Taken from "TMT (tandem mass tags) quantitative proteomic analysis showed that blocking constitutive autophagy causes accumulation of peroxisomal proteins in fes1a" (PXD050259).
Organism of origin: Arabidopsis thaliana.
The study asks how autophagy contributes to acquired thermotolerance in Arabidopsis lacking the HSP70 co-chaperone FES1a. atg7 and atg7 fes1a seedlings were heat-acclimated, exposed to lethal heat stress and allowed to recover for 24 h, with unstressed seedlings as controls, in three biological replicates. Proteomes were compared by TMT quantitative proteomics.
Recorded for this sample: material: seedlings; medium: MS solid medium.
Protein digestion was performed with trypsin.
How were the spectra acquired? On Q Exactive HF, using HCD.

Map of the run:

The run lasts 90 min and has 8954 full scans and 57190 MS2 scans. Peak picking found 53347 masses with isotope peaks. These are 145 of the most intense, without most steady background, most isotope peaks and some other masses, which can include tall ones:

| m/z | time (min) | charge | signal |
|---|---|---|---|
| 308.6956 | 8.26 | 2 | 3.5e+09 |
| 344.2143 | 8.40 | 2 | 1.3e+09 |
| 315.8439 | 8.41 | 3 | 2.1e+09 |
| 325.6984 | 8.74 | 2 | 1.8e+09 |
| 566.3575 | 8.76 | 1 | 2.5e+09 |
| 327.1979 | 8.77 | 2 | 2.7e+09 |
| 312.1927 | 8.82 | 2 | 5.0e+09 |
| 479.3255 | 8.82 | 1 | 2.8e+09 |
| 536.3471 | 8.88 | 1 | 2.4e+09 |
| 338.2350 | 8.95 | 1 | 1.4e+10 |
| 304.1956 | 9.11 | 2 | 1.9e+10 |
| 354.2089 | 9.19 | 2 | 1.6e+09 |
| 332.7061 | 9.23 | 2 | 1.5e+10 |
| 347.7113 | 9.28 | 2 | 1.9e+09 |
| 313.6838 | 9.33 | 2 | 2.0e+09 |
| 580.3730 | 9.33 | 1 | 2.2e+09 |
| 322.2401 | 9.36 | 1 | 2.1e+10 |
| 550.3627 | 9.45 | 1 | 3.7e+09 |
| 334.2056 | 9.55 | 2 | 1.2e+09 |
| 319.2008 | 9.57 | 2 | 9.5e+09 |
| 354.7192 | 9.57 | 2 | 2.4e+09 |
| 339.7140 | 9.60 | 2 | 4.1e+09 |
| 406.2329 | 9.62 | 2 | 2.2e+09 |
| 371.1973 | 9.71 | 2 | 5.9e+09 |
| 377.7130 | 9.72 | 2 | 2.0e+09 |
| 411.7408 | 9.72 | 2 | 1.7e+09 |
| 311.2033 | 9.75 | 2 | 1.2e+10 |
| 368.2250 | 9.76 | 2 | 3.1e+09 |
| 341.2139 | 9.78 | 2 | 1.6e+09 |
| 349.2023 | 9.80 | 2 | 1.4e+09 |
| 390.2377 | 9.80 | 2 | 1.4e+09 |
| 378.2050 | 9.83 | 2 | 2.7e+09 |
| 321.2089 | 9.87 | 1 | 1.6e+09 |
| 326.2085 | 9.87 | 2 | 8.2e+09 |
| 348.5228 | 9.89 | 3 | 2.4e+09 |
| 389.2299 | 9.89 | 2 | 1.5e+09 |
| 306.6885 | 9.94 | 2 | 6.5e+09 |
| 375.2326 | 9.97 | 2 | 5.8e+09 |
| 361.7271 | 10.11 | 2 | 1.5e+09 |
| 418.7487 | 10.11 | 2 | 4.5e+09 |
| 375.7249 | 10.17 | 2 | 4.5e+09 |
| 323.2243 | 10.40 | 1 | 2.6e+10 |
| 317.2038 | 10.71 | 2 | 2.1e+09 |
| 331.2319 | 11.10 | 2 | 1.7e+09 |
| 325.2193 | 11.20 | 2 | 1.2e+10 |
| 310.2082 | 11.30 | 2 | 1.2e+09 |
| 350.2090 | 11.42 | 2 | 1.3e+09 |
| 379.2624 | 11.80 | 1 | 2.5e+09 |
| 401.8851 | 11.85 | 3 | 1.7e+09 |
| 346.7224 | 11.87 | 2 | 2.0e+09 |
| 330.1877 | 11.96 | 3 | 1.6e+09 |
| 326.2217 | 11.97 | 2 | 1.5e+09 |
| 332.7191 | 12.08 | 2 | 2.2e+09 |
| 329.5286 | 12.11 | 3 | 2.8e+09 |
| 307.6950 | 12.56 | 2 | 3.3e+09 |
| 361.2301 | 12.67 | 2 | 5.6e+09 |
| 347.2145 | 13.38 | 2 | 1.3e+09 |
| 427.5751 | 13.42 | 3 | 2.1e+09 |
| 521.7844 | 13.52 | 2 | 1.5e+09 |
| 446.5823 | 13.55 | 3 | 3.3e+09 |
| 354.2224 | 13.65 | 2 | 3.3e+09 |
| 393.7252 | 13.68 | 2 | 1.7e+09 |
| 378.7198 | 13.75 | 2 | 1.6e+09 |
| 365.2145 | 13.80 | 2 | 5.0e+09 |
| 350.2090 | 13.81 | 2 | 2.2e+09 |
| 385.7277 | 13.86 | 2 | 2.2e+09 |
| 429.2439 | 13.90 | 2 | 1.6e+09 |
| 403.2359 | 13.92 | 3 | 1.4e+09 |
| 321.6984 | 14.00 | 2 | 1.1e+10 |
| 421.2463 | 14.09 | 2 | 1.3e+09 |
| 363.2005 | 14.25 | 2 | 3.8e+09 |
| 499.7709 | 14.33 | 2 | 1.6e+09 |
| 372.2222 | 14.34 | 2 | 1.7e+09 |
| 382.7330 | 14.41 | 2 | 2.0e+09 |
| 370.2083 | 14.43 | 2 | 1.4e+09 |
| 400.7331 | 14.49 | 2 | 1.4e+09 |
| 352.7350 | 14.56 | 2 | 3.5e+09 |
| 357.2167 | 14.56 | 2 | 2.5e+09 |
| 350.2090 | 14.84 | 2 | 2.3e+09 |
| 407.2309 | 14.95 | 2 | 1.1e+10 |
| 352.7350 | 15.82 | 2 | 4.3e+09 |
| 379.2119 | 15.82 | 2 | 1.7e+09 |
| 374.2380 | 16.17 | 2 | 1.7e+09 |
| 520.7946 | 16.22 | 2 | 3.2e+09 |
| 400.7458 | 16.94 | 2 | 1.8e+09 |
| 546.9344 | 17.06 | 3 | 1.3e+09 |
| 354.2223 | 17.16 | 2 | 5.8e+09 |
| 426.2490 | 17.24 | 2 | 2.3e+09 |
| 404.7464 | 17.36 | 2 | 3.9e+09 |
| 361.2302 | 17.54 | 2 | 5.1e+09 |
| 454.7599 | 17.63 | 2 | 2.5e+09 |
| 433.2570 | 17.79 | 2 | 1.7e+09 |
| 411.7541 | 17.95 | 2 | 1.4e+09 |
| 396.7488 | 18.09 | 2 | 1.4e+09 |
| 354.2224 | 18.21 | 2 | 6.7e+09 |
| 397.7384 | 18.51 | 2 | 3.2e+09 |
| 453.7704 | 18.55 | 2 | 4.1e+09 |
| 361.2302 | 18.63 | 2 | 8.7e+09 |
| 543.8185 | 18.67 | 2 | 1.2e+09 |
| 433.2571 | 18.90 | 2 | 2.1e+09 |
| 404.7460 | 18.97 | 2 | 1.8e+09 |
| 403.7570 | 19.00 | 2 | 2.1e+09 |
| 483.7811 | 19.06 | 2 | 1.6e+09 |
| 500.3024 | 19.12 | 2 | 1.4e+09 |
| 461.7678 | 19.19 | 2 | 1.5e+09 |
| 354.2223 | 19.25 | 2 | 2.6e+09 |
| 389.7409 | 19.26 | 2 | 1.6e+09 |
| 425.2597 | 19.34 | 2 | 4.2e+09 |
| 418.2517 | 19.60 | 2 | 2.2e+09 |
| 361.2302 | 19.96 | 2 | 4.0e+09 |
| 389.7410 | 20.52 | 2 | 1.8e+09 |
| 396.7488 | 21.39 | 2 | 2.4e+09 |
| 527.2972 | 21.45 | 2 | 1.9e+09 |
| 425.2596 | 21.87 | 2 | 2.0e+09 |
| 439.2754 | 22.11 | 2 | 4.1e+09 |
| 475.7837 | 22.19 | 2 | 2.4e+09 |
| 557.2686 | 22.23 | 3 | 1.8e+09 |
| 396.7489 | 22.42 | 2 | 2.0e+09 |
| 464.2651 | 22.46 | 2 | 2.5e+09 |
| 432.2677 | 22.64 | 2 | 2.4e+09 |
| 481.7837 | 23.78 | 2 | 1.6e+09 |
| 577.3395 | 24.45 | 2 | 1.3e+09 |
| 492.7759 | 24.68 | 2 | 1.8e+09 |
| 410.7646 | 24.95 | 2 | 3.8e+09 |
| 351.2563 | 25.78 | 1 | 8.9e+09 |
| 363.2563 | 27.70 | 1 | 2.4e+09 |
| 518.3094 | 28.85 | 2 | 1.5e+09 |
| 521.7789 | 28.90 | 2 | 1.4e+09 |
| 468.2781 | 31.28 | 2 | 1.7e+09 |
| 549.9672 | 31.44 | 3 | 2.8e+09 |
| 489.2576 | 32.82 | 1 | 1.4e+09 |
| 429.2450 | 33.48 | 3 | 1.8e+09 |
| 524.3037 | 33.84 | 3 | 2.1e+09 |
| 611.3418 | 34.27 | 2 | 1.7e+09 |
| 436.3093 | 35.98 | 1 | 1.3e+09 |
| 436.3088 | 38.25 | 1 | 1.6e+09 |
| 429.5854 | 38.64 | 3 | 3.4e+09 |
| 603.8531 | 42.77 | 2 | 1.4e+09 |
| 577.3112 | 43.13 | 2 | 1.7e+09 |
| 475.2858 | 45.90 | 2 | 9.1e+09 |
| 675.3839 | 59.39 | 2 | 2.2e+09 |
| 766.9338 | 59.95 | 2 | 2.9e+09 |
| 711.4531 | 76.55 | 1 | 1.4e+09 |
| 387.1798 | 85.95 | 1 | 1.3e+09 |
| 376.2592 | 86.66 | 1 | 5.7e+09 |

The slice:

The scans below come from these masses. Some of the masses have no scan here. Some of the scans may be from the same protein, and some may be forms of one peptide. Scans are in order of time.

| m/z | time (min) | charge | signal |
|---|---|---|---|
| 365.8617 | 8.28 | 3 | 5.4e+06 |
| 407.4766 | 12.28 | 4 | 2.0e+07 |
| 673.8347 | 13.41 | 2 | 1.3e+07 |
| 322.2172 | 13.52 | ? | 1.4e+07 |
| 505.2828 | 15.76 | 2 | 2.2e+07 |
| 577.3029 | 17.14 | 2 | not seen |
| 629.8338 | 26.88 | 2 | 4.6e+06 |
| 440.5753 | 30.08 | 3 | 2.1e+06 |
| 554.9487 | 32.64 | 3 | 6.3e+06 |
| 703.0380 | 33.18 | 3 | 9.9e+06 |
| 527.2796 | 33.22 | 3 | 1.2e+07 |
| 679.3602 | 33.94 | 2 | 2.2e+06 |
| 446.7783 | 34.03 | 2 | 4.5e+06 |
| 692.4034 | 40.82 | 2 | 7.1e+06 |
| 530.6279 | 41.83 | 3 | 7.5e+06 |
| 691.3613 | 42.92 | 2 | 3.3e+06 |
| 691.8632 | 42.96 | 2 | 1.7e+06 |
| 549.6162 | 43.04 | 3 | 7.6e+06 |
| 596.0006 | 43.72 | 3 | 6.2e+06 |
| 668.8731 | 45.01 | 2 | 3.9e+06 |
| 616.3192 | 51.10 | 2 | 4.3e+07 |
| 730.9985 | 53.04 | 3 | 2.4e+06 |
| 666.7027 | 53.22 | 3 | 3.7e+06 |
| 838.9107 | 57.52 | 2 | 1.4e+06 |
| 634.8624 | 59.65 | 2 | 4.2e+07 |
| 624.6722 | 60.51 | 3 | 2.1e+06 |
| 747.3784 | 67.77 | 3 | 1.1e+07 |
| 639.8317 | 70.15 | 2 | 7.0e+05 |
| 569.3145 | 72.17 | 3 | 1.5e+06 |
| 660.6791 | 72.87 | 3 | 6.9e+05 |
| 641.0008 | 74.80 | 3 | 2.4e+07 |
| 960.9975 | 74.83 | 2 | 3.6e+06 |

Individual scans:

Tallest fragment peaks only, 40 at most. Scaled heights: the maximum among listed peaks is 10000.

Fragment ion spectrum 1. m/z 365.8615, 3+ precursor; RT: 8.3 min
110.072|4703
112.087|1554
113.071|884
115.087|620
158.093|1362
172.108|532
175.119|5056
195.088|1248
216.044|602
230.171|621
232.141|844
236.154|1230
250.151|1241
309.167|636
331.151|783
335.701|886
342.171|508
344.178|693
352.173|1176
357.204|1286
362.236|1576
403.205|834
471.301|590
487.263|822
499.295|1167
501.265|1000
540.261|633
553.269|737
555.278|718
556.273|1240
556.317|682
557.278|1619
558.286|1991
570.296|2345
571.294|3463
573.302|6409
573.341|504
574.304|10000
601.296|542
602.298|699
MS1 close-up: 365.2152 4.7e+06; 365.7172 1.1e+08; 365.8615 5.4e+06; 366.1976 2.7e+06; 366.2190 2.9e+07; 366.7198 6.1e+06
Assignment: [TMTpro]-NHHGGNR
Match probability: 40%
Protein: Transcription initiation factor TFIID subunit 15b (TAF15B, Q94KD0), if the peptide is right
Assignments: [(110.072, "immonium H"), (112.087, "immonium R-NH3"), (158.093, "y1-NH3"), (175.119, "y1"), (403.205, "y4"), (540.261, "y5"), (556.317, "b2")]

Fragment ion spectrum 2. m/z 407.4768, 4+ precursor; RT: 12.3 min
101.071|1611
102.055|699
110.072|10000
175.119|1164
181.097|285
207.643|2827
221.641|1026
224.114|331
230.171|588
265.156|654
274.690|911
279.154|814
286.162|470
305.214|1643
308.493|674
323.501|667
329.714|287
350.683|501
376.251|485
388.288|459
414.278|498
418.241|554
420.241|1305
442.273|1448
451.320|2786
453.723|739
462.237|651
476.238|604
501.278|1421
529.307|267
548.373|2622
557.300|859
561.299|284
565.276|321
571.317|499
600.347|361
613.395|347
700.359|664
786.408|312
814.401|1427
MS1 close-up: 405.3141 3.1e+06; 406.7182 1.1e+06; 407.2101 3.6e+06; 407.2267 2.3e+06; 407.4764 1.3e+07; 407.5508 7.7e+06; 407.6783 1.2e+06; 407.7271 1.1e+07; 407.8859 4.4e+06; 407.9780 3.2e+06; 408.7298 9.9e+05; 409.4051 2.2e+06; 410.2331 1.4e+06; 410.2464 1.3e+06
Assignment: [TMTpro]-HEENHQPK[TMTpro]
Match probability: 99%
Protein: Aspartyl aminopeptidase-like protein (Q8LF32)
Assignments: [(101.071, "immonium Q"), (102.055, "immonium E"), (110.072, "immonium H"), (221.641, "b1++"), (274.690, "y2++"), (286.162, "b2++"), (305.214, "cleaved tag"), (350.683, "b3++"), (414.278, "a1"), (442.273, "b1"), (451.320, "y1"), (476.238, "b5++"), (548.373, "y2"), (571.317, "b2"), (700.359, "b3"), (786.408, "a4"), (814.401, "b4")]

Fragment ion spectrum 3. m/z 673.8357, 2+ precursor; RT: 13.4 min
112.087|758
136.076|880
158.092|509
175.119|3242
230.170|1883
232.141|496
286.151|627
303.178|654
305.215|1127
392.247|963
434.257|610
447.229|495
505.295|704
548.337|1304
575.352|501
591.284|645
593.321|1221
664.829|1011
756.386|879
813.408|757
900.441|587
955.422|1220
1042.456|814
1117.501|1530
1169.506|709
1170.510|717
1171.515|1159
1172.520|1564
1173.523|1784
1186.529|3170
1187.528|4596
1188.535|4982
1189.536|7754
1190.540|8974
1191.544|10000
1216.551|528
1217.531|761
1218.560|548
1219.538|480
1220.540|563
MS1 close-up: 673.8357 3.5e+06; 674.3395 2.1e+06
Assignment: [TMTpro]-SGGSYGSGSQR
Match probability: 99%
Protein: Transcription initiation factor TFIID subunit 15b (TAF15B, Q94KD0)
Assignments: [(112.087, "immonium R-NH3"), (136.076, "immonium Y"), (158.092, "y1-NH3"), (175.119, "y1"), (286.151, "y2-NH3"), (303.178, "y2"), (305.215, "cleaved tag"), (392.247, "b1"), (447.229, "y4"), (591.284, "y6"), (593.321, "b4"), (664.829, "prec-H2O++"), (756.386, "b5"), (813.408, "b6"), (900.441, "b7"), (955.422, "y10")]

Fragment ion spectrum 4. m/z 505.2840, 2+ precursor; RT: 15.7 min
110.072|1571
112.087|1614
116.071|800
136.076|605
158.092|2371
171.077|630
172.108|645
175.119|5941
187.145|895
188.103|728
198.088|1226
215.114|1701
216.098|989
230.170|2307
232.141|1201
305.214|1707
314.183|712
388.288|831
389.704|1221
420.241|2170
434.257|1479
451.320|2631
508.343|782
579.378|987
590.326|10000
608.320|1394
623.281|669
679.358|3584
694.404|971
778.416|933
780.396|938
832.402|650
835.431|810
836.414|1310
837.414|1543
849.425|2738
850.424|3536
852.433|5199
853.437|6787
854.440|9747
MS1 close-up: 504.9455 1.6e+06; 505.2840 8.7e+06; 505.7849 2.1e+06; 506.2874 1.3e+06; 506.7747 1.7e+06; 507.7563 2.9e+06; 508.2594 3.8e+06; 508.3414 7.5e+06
Assignment: [TMTpro]-DSTAVGR
Match probability: 98%
Protein: Stearoyl-[acyl-carrier-protein] 9-desaturase 1, chloroplastic (S-ACP-DES1, Q9LF04)
Assignments: [(112.087, "immonium R-NH3"), (158.092, "y1-NH3"), (175.119, "y1"), (215.114, "y2-NH3"), (232.141, "y2"), (305.214, "cleaved tag"), (314.183, "y3-NH3"), (420.241, "b1"), (590.326, "y6"), (608.320, "b3"), (679.358, "b4")]

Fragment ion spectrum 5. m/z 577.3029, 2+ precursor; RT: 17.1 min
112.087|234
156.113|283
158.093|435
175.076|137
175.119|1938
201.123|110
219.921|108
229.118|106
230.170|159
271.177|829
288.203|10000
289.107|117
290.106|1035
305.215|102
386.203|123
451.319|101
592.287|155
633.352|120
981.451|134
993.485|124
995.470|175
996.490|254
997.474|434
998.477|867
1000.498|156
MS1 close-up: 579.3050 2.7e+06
Assignment: [TMTpro]-QEATNMR
Match probability: 90%
Protein: CRS2-associated factor 1, chloroplastic (At2g20020, Q9SL79)
Assignments: [(112.087, "immonium R-NH3"), (158.093, "y1-NH3"), (175.119, "y1"), (305.215, "cleaved tag"), (592.287, "y5"), (633.352, "b3")]

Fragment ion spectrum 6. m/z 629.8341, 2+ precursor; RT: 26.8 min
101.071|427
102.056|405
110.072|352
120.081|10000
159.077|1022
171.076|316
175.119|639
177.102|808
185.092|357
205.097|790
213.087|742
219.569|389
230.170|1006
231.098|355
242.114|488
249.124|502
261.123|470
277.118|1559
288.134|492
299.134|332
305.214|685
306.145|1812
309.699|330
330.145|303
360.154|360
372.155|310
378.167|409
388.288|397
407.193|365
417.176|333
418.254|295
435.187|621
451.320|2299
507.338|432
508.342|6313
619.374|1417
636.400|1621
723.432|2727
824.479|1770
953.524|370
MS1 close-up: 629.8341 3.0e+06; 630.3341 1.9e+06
Assignment: TGFETSQGK[TMTpro]
Match probability: 99%
Protein: Probable manganese-transporting ATPase PDR2 (PDR2, Q9LT02)
Assignments: [(101.071, "immonium Q"), (102.056, "immonium E"), (120.081, "immonium F"), (159.077, "b2"), (177.102, "int. GF-CO"), (205.097, "int. GF"), (213.087, "int. ET-H2O"), (231.098, "int. ET"), (249.124, "int. FE-CO"), (277.118, "int. FE"), (288.134, "b3-H2O"), (305.214, "cleaved tag"), (306.145, "b3"), (360.154, "int. FET-H2O"), (378.167, "int. FET"), (407.193, "a4"), (417.176, "b4-H2O"), (435.187, "b4"), (451.320, "y1"), (508.342, "y2"), (619.374, "y3-NH3"), (636.400, "y3"), (723.432, "y4"), (824.479, "y5"), (953.524, "y6")]

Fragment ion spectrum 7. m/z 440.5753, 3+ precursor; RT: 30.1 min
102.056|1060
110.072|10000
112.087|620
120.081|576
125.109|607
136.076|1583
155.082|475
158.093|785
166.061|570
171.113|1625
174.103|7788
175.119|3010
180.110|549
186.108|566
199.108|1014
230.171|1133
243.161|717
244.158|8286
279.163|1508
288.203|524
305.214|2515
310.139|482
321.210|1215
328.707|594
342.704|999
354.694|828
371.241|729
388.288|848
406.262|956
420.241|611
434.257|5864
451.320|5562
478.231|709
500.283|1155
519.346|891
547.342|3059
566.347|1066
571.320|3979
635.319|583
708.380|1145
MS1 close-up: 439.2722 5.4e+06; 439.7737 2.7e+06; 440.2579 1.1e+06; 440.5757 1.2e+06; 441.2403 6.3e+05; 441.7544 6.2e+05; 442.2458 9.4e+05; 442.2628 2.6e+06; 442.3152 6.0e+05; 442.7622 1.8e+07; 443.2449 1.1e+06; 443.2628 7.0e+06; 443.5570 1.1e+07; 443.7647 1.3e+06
Assignment: [TMTpro]-EIHAEM[Oxidation]LR picked at isotope +1
Match probability: 98%
Protein: Splicing factor Cactin (CTN, F4I2J8)
Assignments: [(102.056, "immonium E"), (110.072, "immonium H"), (112.087, "immonium R-NH3"), (158.093, "y1-NH3"), (175.119, "y1"), (288.203, "y2"), (305.214, "cleaved tag"), (342.704, "b3++"), (371.241, "y3-CH4SO"), (406.262, "a1"), (434.257, "b1"), (500.283, "y4-CH4SO"), (519.346, "a2"), (547.342, "b2"), (571.320, "y5-CH4SO"), (635.319, "y5"), (708.380, "y6-CH4SO")]

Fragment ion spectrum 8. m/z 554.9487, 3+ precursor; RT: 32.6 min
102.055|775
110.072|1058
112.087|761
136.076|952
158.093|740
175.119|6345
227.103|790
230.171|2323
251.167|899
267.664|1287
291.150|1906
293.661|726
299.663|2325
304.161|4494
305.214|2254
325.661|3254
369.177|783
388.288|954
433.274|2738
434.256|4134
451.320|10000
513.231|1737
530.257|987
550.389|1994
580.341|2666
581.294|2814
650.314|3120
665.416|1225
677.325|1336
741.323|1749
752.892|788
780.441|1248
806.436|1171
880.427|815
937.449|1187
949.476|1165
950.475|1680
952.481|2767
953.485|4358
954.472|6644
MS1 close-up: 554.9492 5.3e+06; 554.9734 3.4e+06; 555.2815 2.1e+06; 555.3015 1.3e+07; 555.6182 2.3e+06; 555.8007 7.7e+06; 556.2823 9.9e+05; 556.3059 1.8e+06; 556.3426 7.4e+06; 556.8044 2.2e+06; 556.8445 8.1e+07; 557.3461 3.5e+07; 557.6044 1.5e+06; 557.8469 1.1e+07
Assignment: [TMTpro]-EM[Oxidation]C[Carbamidomethyl]AADDVK[TMTpro]
Match probability: 99%
Protein: Aspartyl aminopeptidase-like protein (Q8LF32)
Assignments: [(102.055, "immonium E"), (305.214, "cleaved tag"), (434.256, "b1"), (451.320, "y1"), (550.389, "y2"), (581.294, "b2"), (665.416, "y3"), (677.325, "b3-CH4SO"), (741.323, "b3"), (780.441, "y4")]

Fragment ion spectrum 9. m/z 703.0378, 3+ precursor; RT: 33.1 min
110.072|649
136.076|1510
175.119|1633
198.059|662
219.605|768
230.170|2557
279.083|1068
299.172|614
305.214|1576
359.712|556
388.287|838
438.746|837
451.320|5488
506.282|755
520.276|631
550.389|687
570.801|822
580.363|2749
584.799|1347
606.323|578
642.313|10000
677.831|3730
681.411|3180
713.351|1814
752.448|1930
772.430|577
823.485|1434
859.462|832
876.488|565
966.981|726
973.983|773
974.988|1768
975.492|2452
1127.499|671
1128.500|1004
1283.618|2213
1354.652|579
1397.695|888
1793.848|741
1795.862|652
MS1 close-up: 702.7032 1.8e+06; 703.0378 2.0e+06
Assignment: [TMTpro]-RQEASYEDAATEK[TMTpro] picked at isotope +1
Match probability: 99%
Protein: Transcription initiation factor TFIID subunit 15b (TAF15B, Q94KD0)
Assignments: [(136.076, "immonium Y"), (305.214, "cleaved tag"), (359.712, "b3++"), (438.746, "b5++"), (451.320, "y1"), (520.276, "b6++"), (580.363, "y2"), (584.799, "b7++"), (642.313, "b8++"), (677.831, "b9++"), (681.411, "y3"), (713.351, "b10++"), (752.448, "y4"), (772.430, "b4-NH3"), (823.485, "y5"), (859.462, "b5-NH3"), (876.488, "b5"), (1283.618, "b8"), (1354.652, "b9")]

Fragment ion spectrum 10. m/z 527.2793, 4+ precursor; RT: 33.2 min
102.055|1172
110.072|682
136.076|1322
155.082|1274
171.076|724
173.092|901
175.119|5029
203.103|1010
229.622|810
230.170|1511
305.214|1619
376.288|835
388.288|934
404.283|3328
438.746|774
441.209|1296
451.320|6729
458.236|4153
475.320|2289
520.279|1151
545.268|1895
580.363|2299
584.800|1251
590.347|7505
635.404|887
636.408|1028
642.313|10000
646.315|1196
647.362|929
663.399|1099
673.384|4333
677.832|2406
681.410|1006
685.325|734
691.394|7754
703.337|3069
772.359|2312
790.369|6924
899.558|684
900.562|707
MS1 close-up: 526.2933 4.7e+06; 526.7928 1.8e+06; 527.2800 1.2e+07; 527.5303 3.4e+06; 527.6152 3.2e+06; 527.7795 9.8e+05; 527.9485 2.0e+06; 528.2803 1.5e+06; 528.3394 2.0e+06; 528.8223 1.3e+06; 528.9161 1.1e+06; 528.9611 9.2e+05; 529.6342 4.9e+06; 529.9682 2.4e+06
Assignment: [TMTpro]-RQEASYEDAATEK[TMTpro]
Match probability: 99%
Protein: Transcription initiation factor TFIID subunit 15b (TAF15B, Q94KD0)
Assignments: [(102.055, "immonium E"), (136.076, "immonium Y"), (305.214, "cleaved tag"), (438.746, "b5++"), (451.320, "y1"), (520.279, "b6++"), (580.363, "y2"), (584.800, "b7++"), (642.313, "b8++"), (663.399, "y3-H2O"), (677.832, "b9++"), (681.410, "y3")]
Likely also present: [TMTpro]-VADTVSGTSPADR/3 at m/z 527.28, with y1 175.119, y4 458.236, b2 475.320, y5 545.268, b3 590.347, y6 646.315, b4 691.394, y7 703.337, y8 790.369

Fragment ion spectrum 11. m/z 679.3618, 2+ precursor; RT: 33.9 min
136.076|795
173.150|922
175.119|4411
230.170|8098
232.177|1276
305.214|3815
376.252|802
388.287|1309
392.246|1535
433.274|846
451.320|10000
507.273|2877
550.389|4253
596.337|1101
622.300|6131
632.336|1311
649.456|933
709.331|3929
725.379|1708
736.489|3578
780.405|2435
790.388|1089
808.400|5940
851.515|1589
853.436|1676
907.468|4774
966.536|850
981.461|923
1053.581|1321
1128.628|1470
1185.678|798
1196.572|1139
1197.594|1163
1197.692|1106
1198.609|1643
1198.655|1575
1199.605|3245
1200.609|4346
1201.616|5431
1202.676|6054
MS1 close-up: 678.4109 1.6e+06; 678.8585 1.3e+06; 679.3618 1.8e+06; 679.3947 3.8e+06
Assignment: [TMTpro]-AGYEQISER picked at isotope +1
Match probability: 90%
Protein: Aspartyl aminopeptidase-like protein (Q8LF32)
Assignments: [(136.076, "immonium Y"), (175.119, "y1"), (305.214, "cleaved tag"), (376.252, "b1"), (433.274, "b2"), (596.337, "b3"), (632.336, "y5"), (725.379, "b4"), (853.436, "b5"), (981.461, "y8")]

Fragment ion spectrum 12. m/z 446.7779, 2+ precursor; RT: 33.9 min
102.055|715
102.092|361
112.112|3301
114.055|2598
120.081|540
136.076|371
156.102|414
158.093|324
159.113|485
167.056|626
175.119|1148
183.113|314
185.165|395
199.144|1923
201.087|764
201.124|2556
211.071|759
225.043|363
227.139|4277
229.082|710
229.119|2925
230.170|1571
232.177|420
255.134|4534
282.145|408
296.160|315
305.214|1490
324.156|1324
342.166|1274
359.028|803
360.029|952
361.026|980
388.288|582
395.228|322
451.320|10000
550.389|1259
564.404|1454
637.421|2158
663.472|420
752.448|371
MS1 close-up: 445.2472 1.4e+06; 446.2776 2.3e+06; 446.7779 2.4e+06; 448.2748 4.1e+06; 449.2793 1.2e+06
Assignment: not identified

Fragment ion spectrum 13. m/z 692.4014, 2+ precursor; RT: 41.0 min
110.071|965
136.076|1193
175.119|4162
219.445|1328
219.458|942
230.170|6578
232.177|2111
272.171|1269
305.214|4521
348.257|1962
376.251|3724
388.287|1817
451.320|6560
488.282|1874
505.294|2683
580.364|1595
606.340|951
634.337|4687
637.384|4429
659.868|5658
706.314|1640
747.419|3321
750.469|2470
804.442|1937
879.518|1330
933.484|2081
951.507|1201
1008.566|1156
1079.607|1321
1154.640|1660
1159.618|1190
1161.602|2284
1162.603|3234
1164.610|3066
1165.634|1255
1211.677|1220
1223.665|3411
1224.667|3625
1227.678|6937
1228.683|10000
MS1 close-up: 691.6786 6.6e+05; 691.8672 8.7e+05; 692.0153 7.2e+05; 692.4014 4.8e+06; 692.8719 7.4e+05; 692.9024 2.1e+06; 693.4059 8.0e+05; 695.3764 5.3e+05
Assignment: [TMTpro]-AEELGEK[TMTpro]
Match probability: 99%
Protein: Uncharacterized protein (At4g21020, A0A654FRA3)
Assignments: [(305.214, "cleaved tag"), (348.257, "a1"), (376.251, "b1"), (451.320, "y1"), (505.294, "b2"), (580.364, "y2"), (606.340, "a3"), (634.337, "b3"), (637.384, "y3"), (747.419, "b4"), (750.469, "y4"), (804.442, "b5"), (879.518, "y5"), (933.484, "b6")]

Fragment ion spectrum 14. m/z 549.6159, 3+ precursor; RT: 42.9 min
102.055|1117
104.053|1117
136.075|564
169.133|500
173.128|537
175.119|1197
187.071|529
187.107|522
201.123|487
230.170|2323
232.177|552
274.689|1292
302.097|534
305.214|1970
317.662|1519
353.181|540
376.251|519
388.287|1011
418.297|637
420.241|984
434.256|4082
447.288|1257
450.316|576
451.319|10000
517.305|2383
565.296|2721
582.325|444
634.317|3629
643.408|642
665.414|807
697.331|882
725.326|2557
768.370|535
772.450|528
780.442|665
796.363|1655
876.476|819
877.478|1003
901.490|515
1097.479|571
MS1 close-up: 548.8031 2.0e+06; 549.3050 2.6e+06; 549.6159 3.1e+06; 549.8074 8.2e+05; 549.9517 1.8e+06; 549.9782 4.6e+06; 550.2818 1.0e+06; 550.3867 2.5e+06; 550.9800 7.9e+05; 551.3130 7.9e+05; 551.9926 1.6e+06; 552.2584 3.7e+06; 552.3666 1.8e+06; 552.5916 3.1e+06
Relative to scan 8, the neutral mass is about 16.00 Da lighter. Shared peaks include scan 8's b1, y1, y3 and y4. Moved by the same mass: scan 8's b2 to 565.296, b3 to 725.326.
Assignment: [TMTpro]-EMC[Carbamidomethyl]AADDVK[TMTpro]
Match probability: 99%
Protein: Aspartyl aminopeptidase-like protein (Q8LF32)
Assignments: [(102.055, "immonium E"), (104.053, "immonium M"), (187.071, "int. AD"), (302.097, "int. ADD"), (305.214, "cleaved tag"), (434.256, "b1"), (451.319, "y1"), (565.296, "b2"), (665.414, "y3"), (697.331, "a3"), (725.326, "b3"), (768.370, "a4"), (780.442, "y4"), (796.363, "b4")]

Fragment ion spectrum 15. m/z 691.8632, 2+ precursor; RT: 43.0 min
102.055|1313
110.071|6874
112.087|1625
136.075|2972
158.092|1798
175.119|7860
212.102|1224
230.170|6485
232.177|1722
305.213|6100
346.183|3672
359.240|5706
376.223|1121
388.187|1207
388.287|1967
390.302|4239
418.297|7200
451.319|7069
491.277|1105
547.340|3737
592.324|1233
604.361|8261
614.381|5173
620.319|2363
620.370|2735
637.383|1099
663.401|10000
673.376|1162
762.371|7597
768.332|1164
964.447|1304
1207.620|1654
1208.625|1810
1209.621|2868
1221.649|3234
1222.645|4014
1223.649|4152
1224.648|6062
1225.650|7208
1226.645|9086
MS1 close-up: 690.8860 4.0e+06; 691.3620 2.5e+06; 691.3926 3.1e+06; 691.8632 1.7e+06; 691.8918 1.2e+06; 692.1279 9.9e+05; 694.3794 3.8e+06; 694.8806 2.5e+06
Assignment: [TMTpro]-LSDLSSEGNR picked at isotope +1
Match probability: 55%
Protein: Stearoyl-[acyl-carrier-protein] 9-desaturase 1, chloroplastic (S-ACP-DES1, Q9LF04), if the peptide is right
Assignments: [(102.055, "immonium E"), (112.087, "immonium R-NH3"), (158.092, "y1-NH3"), (175.119, "y1"), (305.213, "cleaved tag"), (346.183, "y3"), (390.302, "a1"), (418.297, "b1"), (762.371, "y7"), (1207.620, "b9"), (1208.625, "b9 13C")]

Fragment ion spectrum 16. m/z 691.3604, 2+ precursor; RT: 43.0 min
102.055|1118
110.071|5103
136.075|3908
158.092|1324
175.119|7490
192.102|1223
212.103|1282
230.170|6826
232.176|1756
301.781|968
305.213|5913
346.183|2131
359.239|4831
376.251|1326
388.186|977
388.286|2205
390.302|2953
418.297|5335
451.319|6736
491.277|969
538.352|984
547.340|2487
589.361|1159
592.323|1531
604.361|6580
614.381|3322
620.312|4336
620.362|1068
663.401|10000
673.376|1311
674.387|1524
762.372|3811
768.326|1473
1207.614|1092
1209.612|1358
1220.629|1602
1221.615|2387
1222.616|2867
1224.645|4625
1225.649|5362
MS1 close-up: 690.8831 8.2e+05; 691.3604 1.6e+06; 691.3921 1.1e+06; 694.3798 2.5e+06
Assignment: [TMTpro]-LSDLSSEGNR
Match probability: 90%
Protein: Stearoyl-[acyl-carrier-protein] 9-desaturase 1, chloroplastic (S-ACP-DES1, Q9LF04)
Assignments: [(102.055, "immonium E"), (158.092, "y1-NH3"), (175.119, "y1"), (305.213, "cleaved tag"), (346.183, "y3"), (390.302, "a1"), (418.297, "b1"), (620.362, "b3"), (762.372, "y7"), (1207.614, "b9")]

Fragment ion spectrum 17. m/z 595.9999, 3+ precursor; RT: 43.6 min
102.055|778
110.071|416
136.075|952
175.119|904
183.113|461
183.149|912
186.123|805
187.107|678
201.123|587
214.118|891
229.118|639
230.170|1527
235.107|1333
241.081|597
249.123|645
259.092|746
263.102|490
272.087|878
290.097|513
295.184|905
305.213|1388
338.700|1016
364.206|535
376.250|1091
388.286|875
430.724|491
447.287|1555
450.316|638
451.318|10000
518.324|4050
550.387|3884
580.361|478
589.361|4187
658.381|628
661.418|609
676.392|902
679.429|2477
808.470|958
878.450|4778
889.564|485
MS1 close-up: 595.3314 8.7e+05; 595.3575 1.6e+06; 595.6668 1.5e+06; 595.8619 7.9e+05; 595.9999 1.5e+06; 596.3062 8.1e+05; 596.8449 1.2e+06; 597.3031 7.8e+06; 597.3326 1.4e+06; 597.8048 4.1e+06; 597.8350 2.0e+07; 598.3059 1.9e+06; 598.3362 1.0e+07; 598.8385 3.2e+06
Assignment: not identified

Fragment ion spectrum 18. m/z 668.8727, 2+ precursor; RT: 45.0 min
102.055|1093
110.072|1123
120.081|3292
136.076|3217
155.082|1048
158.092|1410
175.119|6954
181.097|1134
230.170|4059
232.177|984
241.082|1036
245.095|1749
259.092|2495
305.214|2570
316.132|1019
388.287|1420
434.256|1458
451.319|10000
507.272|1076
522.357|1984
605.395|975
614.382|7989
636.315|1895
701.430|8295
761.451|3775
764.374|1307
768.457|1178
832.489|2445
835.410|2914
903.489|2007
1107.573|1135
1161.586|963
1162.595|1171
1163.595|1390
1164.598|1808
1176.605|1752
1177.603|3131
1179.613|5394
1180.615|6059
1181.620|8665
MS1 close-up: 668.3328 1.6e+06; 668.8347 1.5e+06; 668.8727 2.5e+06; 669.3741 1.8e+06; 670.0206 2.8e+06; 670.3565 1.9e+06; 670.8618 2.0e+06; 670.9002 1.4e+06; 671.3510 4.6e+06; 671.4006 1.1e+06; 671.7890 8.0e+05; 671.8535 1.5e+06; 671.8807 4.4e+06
Assignment: [TMTpro]-ESDAGALTLR
Match probability: 99%
Protein: hypothetical protein (At3g55160, A0A7G2ET22)
Assignments: [(102.055, "immonium E"), (158.092, "y1-NH3"), (175.119, "y1"), (305.214, "cleaved tag"), (434.256, "b1"), (636.315, "b3"), (701.430, "y7"), (764.374, "b5"), (835.410, "b6"), (903.489, "y9")]

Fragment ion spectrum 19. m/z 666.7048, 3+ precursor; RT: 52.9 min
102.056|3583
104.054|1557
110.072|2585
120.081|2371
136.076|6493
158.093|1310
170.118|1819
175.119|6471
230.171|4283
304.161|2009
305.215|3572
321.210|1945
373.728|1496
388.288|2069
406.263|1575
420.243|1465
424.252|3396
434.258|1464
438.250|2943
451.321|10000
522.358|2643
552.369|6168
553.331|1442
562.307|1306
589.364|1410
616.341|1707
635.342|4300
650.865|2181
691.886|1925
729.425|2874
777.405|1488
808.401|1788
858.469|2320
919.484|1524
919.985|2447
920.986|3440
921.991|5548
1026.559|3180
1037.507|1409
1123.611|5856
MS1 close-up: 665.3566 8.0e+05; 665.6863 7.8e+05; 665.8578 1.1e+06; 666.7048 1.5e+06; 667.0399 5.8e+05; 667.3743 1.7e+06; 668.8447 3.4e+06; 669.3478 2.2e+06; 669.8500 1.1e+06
Assignment: [TMTpro]-VRGEEPPAELLAQER
Match probability: 99%
Protein: Splicing factor Cactin (CTN, F4I2J8)
Assignments: [(102.056, "immonium E"), (158.093, "y1-NH3"), (175.119, "y1"), (304.161, "y2"), (305.215, "cleaved tag"), (373.728, "b4++"), (438.250, "b5++"), (562.307, "y10++"), (616.341, "y5"), (635.342, "b9++"), (691.886, "b10++"), (729.425, "y6"), (858.469, "y7"), (1026.559, "y9"), (1123.611, "y10")]

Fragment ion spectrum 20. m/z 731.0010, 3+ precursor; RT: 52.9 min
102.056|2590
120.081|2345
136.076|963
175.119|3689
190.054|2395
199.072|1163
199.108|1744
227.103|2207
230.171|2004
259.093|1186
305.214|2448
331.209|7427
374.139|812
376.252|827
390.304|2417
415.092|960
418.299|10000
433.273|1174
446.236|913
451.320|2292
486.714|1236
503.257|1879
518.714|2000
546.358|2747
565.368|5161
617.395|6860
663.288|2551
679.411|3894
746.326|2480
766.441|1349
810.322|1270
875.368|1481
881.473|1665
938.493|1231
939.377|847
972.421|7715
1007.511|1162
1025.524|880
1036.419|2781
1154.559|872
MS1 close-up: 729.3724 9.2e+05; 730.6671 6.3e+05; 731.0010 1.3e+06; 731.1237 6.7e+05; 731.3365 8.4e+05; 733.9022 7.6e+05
Assignment: [TMTpro]-IFNSDGSEPEM[Oxidation]C[Carbamidomethyl]GN[Deamidated]GVR picked at isotope +1
Match probability: 90%
Protein: Diaminopimelate epimerase, chloroplastic (DAPF, Q9LFG2)
Assignments: [(102.056, "immonium E"), (120.081, "immonium F"), (175.119, "y1"), (199.108, "int. EP-CO"), (227.103, "int. EP"), (305.214, "cleaved tag"), (331.209, "y3"), (374.139, "int. PEM[Oxidation]"), (390.304, "a1"), (418.299, "b1"), (446.236, "y4"), (486.714, "y9-CH4SO++"), (503.257, "y5"), (518.714, "y9++"), (565.368, "b2"), (663.288, "y6"), (679.411, "b3"), (746.326, "y7-CH4SO"), (766.441, "b4"), (810.322, "y7"), (875.368, "y8-CH4SO"), (881.473, "b5"), (938.493, "b6"), (972.421, "y9-CH4SO"), (1007.511, "b7-H2O"), (1025.524, "b7"), (1036.419, "y9"), (1154.559, "b8")]

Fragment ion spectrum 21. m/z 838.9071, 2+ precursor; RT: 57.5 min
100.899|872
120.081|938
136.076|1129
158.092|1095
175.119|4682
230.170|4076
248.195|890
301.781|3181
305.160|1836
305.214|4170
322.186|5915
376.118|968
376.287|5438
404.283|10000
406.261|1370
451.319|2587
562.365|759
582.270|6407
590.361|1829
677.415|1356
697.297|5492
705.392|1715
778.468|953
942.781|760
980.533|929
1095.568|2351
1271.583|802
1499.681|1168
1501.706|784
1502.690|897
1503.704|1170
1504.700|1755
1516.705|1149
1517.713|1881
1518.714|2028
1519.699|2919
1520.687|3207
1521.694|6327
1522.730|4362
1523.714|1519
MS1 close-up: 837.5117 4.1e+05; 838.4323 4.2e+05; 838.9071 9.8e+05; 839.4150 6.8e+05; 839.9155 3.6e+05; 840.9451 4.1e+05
Assignment: [TMTpro]-TGTLTSDDMEFR
Match probability: 99%
Protein: Probable manganese-transporting ATPase PDR2 (PDR2, Q9LT02)
Assignments: [(120.081, "immonium F"), (158.092, "y1-NH3"), (175.119, "y1"), (305.160, "y2-NH3"), (305.214, "cleaved tag"), (322.186, "y2"), (376.118, "int. DME"), (406.261, "b1"), (582.270, "y4"), (677.415, "b4"), (697.297, "y5"), (778.468, "b5"), (980.533, "b7"), (1095.568, "b8"), (1502.690, "b11"), (1503.704, "b11 13C"), (1504.700, "b11 13C2")]

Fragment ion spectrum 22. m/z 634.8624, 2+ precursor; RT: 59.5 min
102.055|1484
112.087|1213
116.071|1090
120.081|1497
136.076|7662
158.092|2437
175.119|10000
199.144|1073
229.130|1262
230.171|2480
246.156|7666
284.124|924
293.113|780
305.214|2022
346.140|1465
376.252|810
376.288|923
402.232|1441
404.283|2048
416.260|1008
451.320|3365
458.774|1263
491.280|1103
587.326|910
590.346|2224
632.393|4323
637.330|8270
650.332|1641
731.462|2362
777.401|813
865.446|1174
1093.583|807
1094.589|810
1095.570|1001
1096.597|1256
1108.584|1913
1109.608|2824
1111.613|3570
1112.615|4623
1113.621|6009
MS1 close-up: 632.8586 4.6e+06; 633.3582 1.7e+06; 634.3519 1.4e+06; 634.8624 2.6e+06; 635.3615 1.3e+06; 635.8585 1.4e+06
Assignment: [TMTpro]-VLDVYEAR
Match probability: 99%
Protein: Glutathione S-transferase F8, chloroplastic (GSTF8, Q96266) (or a close relative)
Assignments: [(102.055, "immonium E"), (112.087, "immonium R-NH3"), (136.076, "immonium Y"), (158.092, "y1-NH3"), (175.119, "y1"), (229.130, "y2-NH3"), (246.156, "y2"), (293.113, "int. YE"), (305.214, "cleaved tag"), (376.288, "a1"), (404.283, "b1"), (632.393, "b3"), (637.330, "y5"), (731.462, "b4"), (865.446, "y7")]

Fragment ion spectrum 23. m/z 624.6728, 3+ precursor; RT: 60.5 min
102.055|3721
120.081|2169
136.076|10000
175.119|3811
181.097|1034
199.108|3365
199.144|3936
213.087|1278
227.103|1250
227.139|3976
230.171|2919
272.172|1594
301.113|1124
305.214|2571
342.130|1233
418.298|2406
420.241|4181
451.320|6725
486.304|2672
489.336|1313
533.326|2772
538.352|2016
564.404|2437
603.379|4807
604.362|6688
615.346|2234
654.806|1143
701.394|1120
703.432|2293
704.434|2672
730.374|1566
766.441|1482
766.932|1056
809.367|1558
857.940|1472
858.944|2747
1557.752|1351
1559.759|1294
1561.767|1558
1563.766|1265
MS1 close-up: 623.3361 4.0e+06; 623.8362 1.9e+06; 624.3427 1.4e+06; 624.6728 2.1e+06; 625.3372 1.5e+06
Assignment: [TMTpro]-DMEELRDDIK[TMTpro]
Match probability: 90%
Protein: Splicing factor Cactin (CTN, F4I2J8)
Assignments: [(102.055, "immonium E"), (305.214, "cleaved tag"), (420.241, "b1"), (451.320, "y1"), (564.404, "y2"), (654.806, "b8++"), (809.367, "b4")]
Likely also present: [TMTpro]-LANYM[Oxidation]EVDEPTLR/3 at m/z 624.32, with y1 175.119, y4 486.304, b2 489.336, b3 603.379, y5 615.346, y6 730.374, b4 766.441

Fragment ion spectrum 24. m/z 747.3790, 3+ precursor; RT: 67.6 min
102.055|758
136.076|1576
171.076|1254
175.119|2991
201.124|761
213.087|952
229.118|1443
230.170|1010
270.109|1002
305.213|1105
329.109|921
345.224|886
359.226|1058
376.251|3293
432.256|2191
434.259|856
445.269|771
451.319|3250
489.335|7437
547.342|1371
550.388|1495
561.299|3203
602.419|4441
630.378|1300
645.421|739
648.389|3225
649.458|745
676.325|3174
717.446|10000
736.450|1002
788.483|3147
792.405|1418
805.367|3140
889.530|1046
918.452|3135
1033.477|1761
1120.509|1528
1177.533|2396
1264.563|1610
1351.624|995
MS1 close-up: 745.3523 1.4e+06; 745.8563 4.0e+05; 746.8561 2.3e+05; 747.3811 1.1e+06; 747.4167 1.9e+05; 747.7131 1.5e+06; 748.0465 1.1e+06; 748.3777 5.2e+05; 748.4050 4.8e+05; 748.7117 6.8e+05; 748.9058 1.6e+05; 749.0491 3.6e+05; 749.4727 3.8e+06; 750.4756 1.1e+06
Assignment: [TMTpro]-ALIDATSSGSDLEDESGIR
Match probability: 99%
Protein: Aspartyl aminopeptidase-like protein (Q8LF32)
Assignments: [(102.055, "immonium E"), (175.119, "y1"), (201.124, "int. ID-CO"), (229.118, "int. ID"), (305.213, "cleaved tag"), (345.224, "y3"), (376.251, "b1"), (432.256, "y4"), (489.335, "b2"), (561.299, "y5"), (602.419, "b3"), (676.325, "y6"), (717.446, "b4"), (788.483, "b5"), (805.367, "y7"), (889.530, "b6"), (918.452, "y8"), (1033.477, "y9"), (1120.509, "y10"), (1177.533, "y11"), (1264.563, "y12")]

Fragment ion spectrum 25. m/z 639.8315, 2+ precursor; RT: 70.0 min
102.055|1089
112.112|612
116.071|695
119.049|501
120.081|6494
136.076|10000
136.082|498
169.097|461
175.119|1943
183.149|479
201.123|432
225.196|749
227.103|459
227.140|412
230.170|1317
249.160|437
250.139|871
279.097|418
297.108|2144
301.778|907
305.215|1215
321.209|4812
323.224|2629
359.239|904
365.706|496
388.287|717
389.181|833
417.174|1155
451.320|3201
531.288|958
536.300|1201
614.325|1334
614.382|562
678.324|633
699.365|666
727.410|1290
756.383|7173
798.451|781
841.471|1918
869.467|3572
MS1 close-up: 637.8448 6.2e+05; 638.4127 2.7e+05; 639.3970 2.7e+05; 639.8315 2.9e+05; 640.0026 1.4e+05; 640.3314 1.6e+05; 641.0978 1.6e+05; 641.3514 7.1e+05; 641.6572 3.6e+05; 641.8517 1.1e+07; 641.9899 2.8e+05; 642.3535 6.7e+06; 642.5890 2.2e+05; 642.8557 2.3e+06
Assignment: [TMTpro]-SSGYGLIYD
Match probability: 99%
Protein: Small ribosomal subunit protein eS24y (RPS24B, Q8LC83)
Assignments: [(136.076, "immonium Y"), (279.097, "y2-H2O"), (297.108, "y2"), (305.215, "cleaved tag"), (536.300, "b3"), (699.365, "b4"), (756.383, "b5"), (841.471, "a6"), (869.467, "b6")]

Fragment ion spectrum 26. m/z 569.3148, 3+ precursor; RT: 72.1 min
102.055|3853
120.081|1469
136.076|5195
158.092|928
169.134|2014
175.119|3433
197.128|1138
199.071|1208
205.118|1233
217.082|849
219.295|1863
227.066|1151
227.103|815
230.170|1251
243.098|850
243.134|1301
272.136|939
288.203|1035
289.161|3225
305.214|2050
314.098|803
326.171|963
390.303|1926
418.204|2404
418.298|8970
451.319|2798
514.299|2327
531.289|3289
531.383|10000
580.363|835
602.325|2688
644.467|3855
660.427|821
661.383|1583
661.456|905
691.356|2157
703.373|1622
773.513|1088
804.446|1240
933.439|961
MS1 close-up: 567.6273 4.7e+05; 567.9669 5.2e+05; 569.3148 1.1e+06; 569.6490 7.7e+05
Assignment: [TMTpro]-LLLEDDTAIENR
Match probability: 99%
Protein: Vacuolar sorting protein 18 (VPS18, F4IDS7)
Assignments: [(102.055, "immonium E"), (158.092, "y1-NH3"), (175.119, "y1"), (199.071, "int. DT-H2O"), (217.082, "int. DT"), (243.134, "int. LE"), (272.136, "y2-NH3"), (289.161, "y2"), (305.214, "cleaved tag"), (390.303, "a1"), (418.204, "y3"), (418.298, "b1"), (531.289, "y4"), (531.383, "b2"), (602.325, "y5"), (644.467, "b3"), (703.373, "y6"), (773.513, "b4")]

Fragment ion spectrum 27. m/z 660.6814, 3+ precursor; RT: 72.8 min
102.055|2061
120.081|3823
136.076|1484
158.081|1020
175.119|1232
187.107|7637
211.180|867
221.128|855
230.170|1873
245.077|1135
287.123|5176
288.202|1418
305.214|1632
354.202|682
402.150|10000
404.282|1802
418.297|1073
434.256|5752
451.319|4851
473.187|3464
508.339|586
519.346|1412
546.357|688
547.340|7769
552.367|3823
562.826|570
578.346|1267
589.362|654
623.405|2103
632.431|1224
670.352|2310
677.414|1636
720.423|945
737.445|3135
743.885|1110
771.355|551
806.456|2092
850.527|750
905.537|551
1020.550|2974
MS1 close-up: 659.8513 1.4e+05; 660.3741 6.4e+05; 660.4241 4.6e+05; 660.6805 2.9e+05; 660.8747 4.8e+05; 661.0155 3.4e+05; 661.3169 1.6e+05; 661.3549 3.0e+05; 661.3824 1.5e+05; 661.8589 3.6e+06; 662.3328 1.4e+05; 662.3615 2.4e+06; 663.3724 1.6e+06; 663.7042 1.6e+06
Assignment: [TMTpro]-DQK[TMTpro]EDDFITFN
Match probability: 60%
Protein: Uncharacterized protein (At4g21020, A0A654FRA3), if the peptide is right
Assignments: [(102.055, "immonium E"), (120.081, "immonium F"), (305.214, "cleaved tag"), (670.352, "b6++"), (743.885, "b7++")]

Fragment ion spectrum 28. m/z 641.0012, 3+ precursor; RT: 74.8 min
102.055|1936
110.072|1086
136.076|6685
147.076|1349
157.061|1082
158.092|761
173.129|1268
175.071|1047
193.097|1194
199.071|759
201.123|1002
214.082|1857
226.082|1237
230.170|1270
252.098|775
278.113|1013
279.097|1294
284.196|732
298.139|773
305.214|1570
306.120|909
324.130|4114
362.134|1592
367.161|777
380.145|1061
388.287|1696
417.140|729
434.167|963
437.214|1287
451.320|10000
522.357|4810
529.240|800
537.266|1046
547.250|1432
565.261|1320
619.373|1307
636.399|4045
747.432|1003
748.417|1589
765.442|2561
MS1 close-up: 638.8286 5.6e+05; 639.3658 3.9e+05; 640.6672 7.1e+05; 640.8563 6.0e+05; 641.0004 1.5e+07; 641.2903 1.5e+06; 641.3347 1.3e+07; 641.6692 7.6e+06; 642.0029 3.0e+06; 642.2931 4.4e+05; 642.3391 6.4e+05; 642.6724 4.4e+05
Assignment: SSGYGLIYDTVENAK[TMTpro]
Match probability: 90%
Protein: Small ribosomal subunit protein eS24y (RPS24B, Q8LC83)
Assignments: [(102.055, "immonium E"), (136.076, "immonium Y"), (147.076, "a2"), (157.061, "b2-H2O"), (173.129, "int. TV-CO"), (175.071, "b2"), (201.123, "int. TV"), (214.082, "b3-H2O"), (278.113, "int. GYG"), (279.097, "int. YD"), (284.196, "int. GLI"), (305.214, "cleaved tag"), (362.134, "int. YDT-H2O"), (380.145, "int. YDT"), (434.167, "b5-H2O"), (451.320, "y1"), (522.357, "y2"), (537.266, "a6"), (547.250, "b6-H2O"), (565.261, "b6"), (619.373, "y3-NH3"), (636.399, "y3"), (747.432, "y4-H2O"), (748.417, "y4-NH3"), (765.442, "y4")]

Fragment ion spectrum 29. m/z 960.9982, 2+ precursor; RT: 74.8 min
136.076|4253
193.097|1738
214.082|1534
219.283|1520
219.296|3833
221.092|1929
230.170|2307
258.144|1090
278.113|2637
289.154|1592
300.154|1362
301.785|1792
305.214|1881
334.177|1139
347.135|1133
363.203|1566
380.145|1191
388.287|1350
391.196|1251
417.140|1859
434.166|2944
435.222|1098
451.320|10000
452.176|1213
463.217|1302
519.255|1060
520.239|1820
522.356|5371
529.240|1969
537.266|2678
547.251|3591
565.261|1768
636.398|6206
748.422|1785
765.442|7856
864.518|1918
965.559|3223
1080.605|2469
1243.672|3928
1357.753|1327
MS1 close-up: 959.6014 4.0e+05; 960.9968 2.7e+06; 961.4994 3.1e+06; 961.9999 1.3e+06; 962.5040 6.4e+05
Same neutral mass as scan 28, in a different charge state and at about the same time. Shared peaks include that scan's b6, y1, y2, y3 and y4.
Assignment: SSGYGLIYDTVENAK[TMTpro]
Match probability: 99%
Protein: Small ribosomal subunit protein eS24y (RPS24B, Q8LC83)
Assignments: [(136.076, "immonium Y"), (193.097, "int. GY-CO"), (214.082, "b3-H2O"), (221.092, "int. GY"), (278.113, "int. GYG"), (305.214, "cleaved tag"), (334.177, "int. YGL"), (380.145, "int. YDT"), (391.196, "int. GYGL"), (434.166, "b5-H2O"), (451.320, "y1"), (452.176, "b5"), (522.356, "y2"), (537.266, "a6"), (547.251, "b6-H2O"), (565.261, "b6"), (636.398, "y3"), (748.422, "y4-NH3"), (765.442, "y4"), (864.518, "y5"), (965.559, "y6")]

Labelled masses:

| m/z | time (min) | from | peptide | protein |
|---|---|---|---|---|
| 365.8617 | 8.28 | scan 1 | [TMTpro]-NHHGGNR (only a guess) | TAF15B, if the peptide is right |
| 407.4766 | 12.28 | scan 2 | [TMTpro]-HEENHQPK[TMTpro] | Aspartyl aminopeptidase-like protein (Q8LF32) |
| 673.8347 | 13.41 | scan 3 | [TMTpro]-SGGSYGSGSQR | TAF15B |
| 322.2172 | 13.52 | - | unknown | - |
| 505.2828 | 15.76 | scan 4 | [TMTpro]-DSTAVGR | S-ACP-DES1 |
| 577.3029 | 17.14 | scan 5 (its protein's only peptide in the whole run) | [TMTpro]-QEATNMR | At2g20020 (rests on one peptide) |
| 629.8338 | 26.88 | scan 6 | TGFETSQGK[TMTpro] | PDR2 |
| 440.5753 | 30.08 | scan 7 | [TMTpro]-EIHAEM[Oxidation]LR picked at isotope +1 | CTN |
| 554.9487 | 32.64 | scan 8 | [TMTpro]-EM[Oxidation]C[Carbamidomethyl]AADDVK[TMTpro] | Aspartyl aminopeptidase-like protein (Q8LF32) |
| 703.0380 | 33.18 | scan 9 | [TMTpro]-RQEASYEDAATEK[TMTpro] picked at isotope +1 | TAF15B |
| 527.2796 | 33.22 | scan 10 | [TMTpro]-RQEASYEDAATEK[TMTpro] | TAF15B |
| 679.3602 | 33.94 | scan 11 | [TMTpro]-AGYEQISER picked at isotope +1 | Aspartyl aminopeptidase-like protein (Q8LF32) |
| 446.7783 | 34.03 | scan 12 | unknown | - |
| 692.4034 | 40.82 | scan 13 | [TMTpro]-AEELGEK[TMTpro] | Uncharacterized protein (A0A654FRA3) |
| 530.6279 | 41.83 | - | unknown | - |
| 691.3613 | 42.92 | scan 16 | [TMTpro]-LSDLSSEGNR | S-ACP-DES1 |
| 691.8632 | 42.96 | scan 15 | [TMTpro]-LSDLSSEGNR picked at isotope +1 (uncertain) | S-ACP-DES1, if the peptide is right |
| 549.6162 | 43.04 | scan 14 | [TMTpro]-EMC[Carbamidomethyl]AADDVK[TMTpro] | Aspartyl aminopeptidase-like protein (Q8LF32) |
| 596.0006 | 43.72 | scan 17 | unknown | - |
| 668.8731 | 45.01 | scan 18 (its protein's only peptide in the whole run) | [TMTpro]-ESDAGALTLR | hypothetical protein (A0A7G2ET22) (rests on one peptide) |
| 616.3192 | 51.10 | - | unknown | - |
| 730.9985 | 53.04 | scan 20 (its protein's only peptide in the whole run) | [TMTpro]-IFNSDGSEPEM[Oxidation]C[Carbamidomethyl]GN[Deamidated]GVR picked at isotope +1 | DAPF (rests on one peptide) |
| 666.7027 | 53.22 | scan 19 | [TMTpro]-VRGEEPPAELLAQER | CTN |
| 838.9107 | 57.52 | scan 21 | [TMTpro]-TGTLTSDDMEFR | PDR2 |
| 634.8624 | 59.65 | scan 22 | [TMTpro]-VLDVYEAR | GSTF8 (or a close relative) |
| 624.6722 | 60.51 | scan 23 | [TMTpro]-DMEELRDDIK[TMTpro] | CTN |
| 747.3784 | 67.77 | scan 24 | [TMTpro]-ALIDATSSGSDLEDESGIR | Aspartyl aminopeptidase-like protein (Q8LF32) |
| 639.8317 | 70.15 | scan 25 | [TMTpro]-SSGYGLIYD | RPS24B |
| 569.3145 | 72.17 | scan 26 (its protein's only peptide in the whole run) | [TMTpro]-LLLEDDTAIENR | VPS18 (rests on one peptide) |
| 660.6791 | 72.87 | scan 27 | [TMTpro]-DQK[TMTpro]EDDFITFN (uncertain) | Uncharacterized protein (A0A654FRA3), if the peptide is right |
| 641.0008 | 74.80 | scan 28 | SSGYGLIYDTVENAK[TMTpro] | RPS24B |
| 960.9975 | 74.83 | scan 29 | SSGYGLIYDTVENAK[TMTpro] | RPS24B |

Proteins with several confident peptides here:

- Scans 2, 8, 11, 14 and 24: 4 peptides of Aspartyl aminopeptidase-like protein (Q8LF32). These scans cover residues 34-42, 275-293, 360-367 and 445-453 of its 477 residues.
- Scans 3, 9 and 10: 2 peptides of Transcription initiation factor TFIID subunit 15b (TAF15B, Q94KD0). These scans cover residues 163-173 and 253-265 of its 422 residues. Scan 1 may belong here too.
- Scans 4 and 16: 2 peptides of Stearoyl-[acyl-carrier-protein] 9-desaturase 1, chloroplastic (S-ACP-DES1, Q9LF04). These scans cover residues 39-45 and 343-352 of its 394 residues. Scan 15 may belong here too.
- Scans 6 and 21: 2 peptides of Probable manganese-transporting ATPase PDR2 (PDR2, Q9LT02). These scans cover residues 375-383 and 493-504 of its 1179 residues.
- Scans 7, 19 and 23: 3 peptides of Splicing factor Cactin (CTN, F4I2J8). These scans cover residues 307-316, 357-371 and 433-440 of its 716 residues.
- Scans 25, 28 and 29: 2 peptides of Small ribosomal subunit protein eS24y (RPS24B, Q8LC83). These scans cover residues 71-85 of its 133 residues.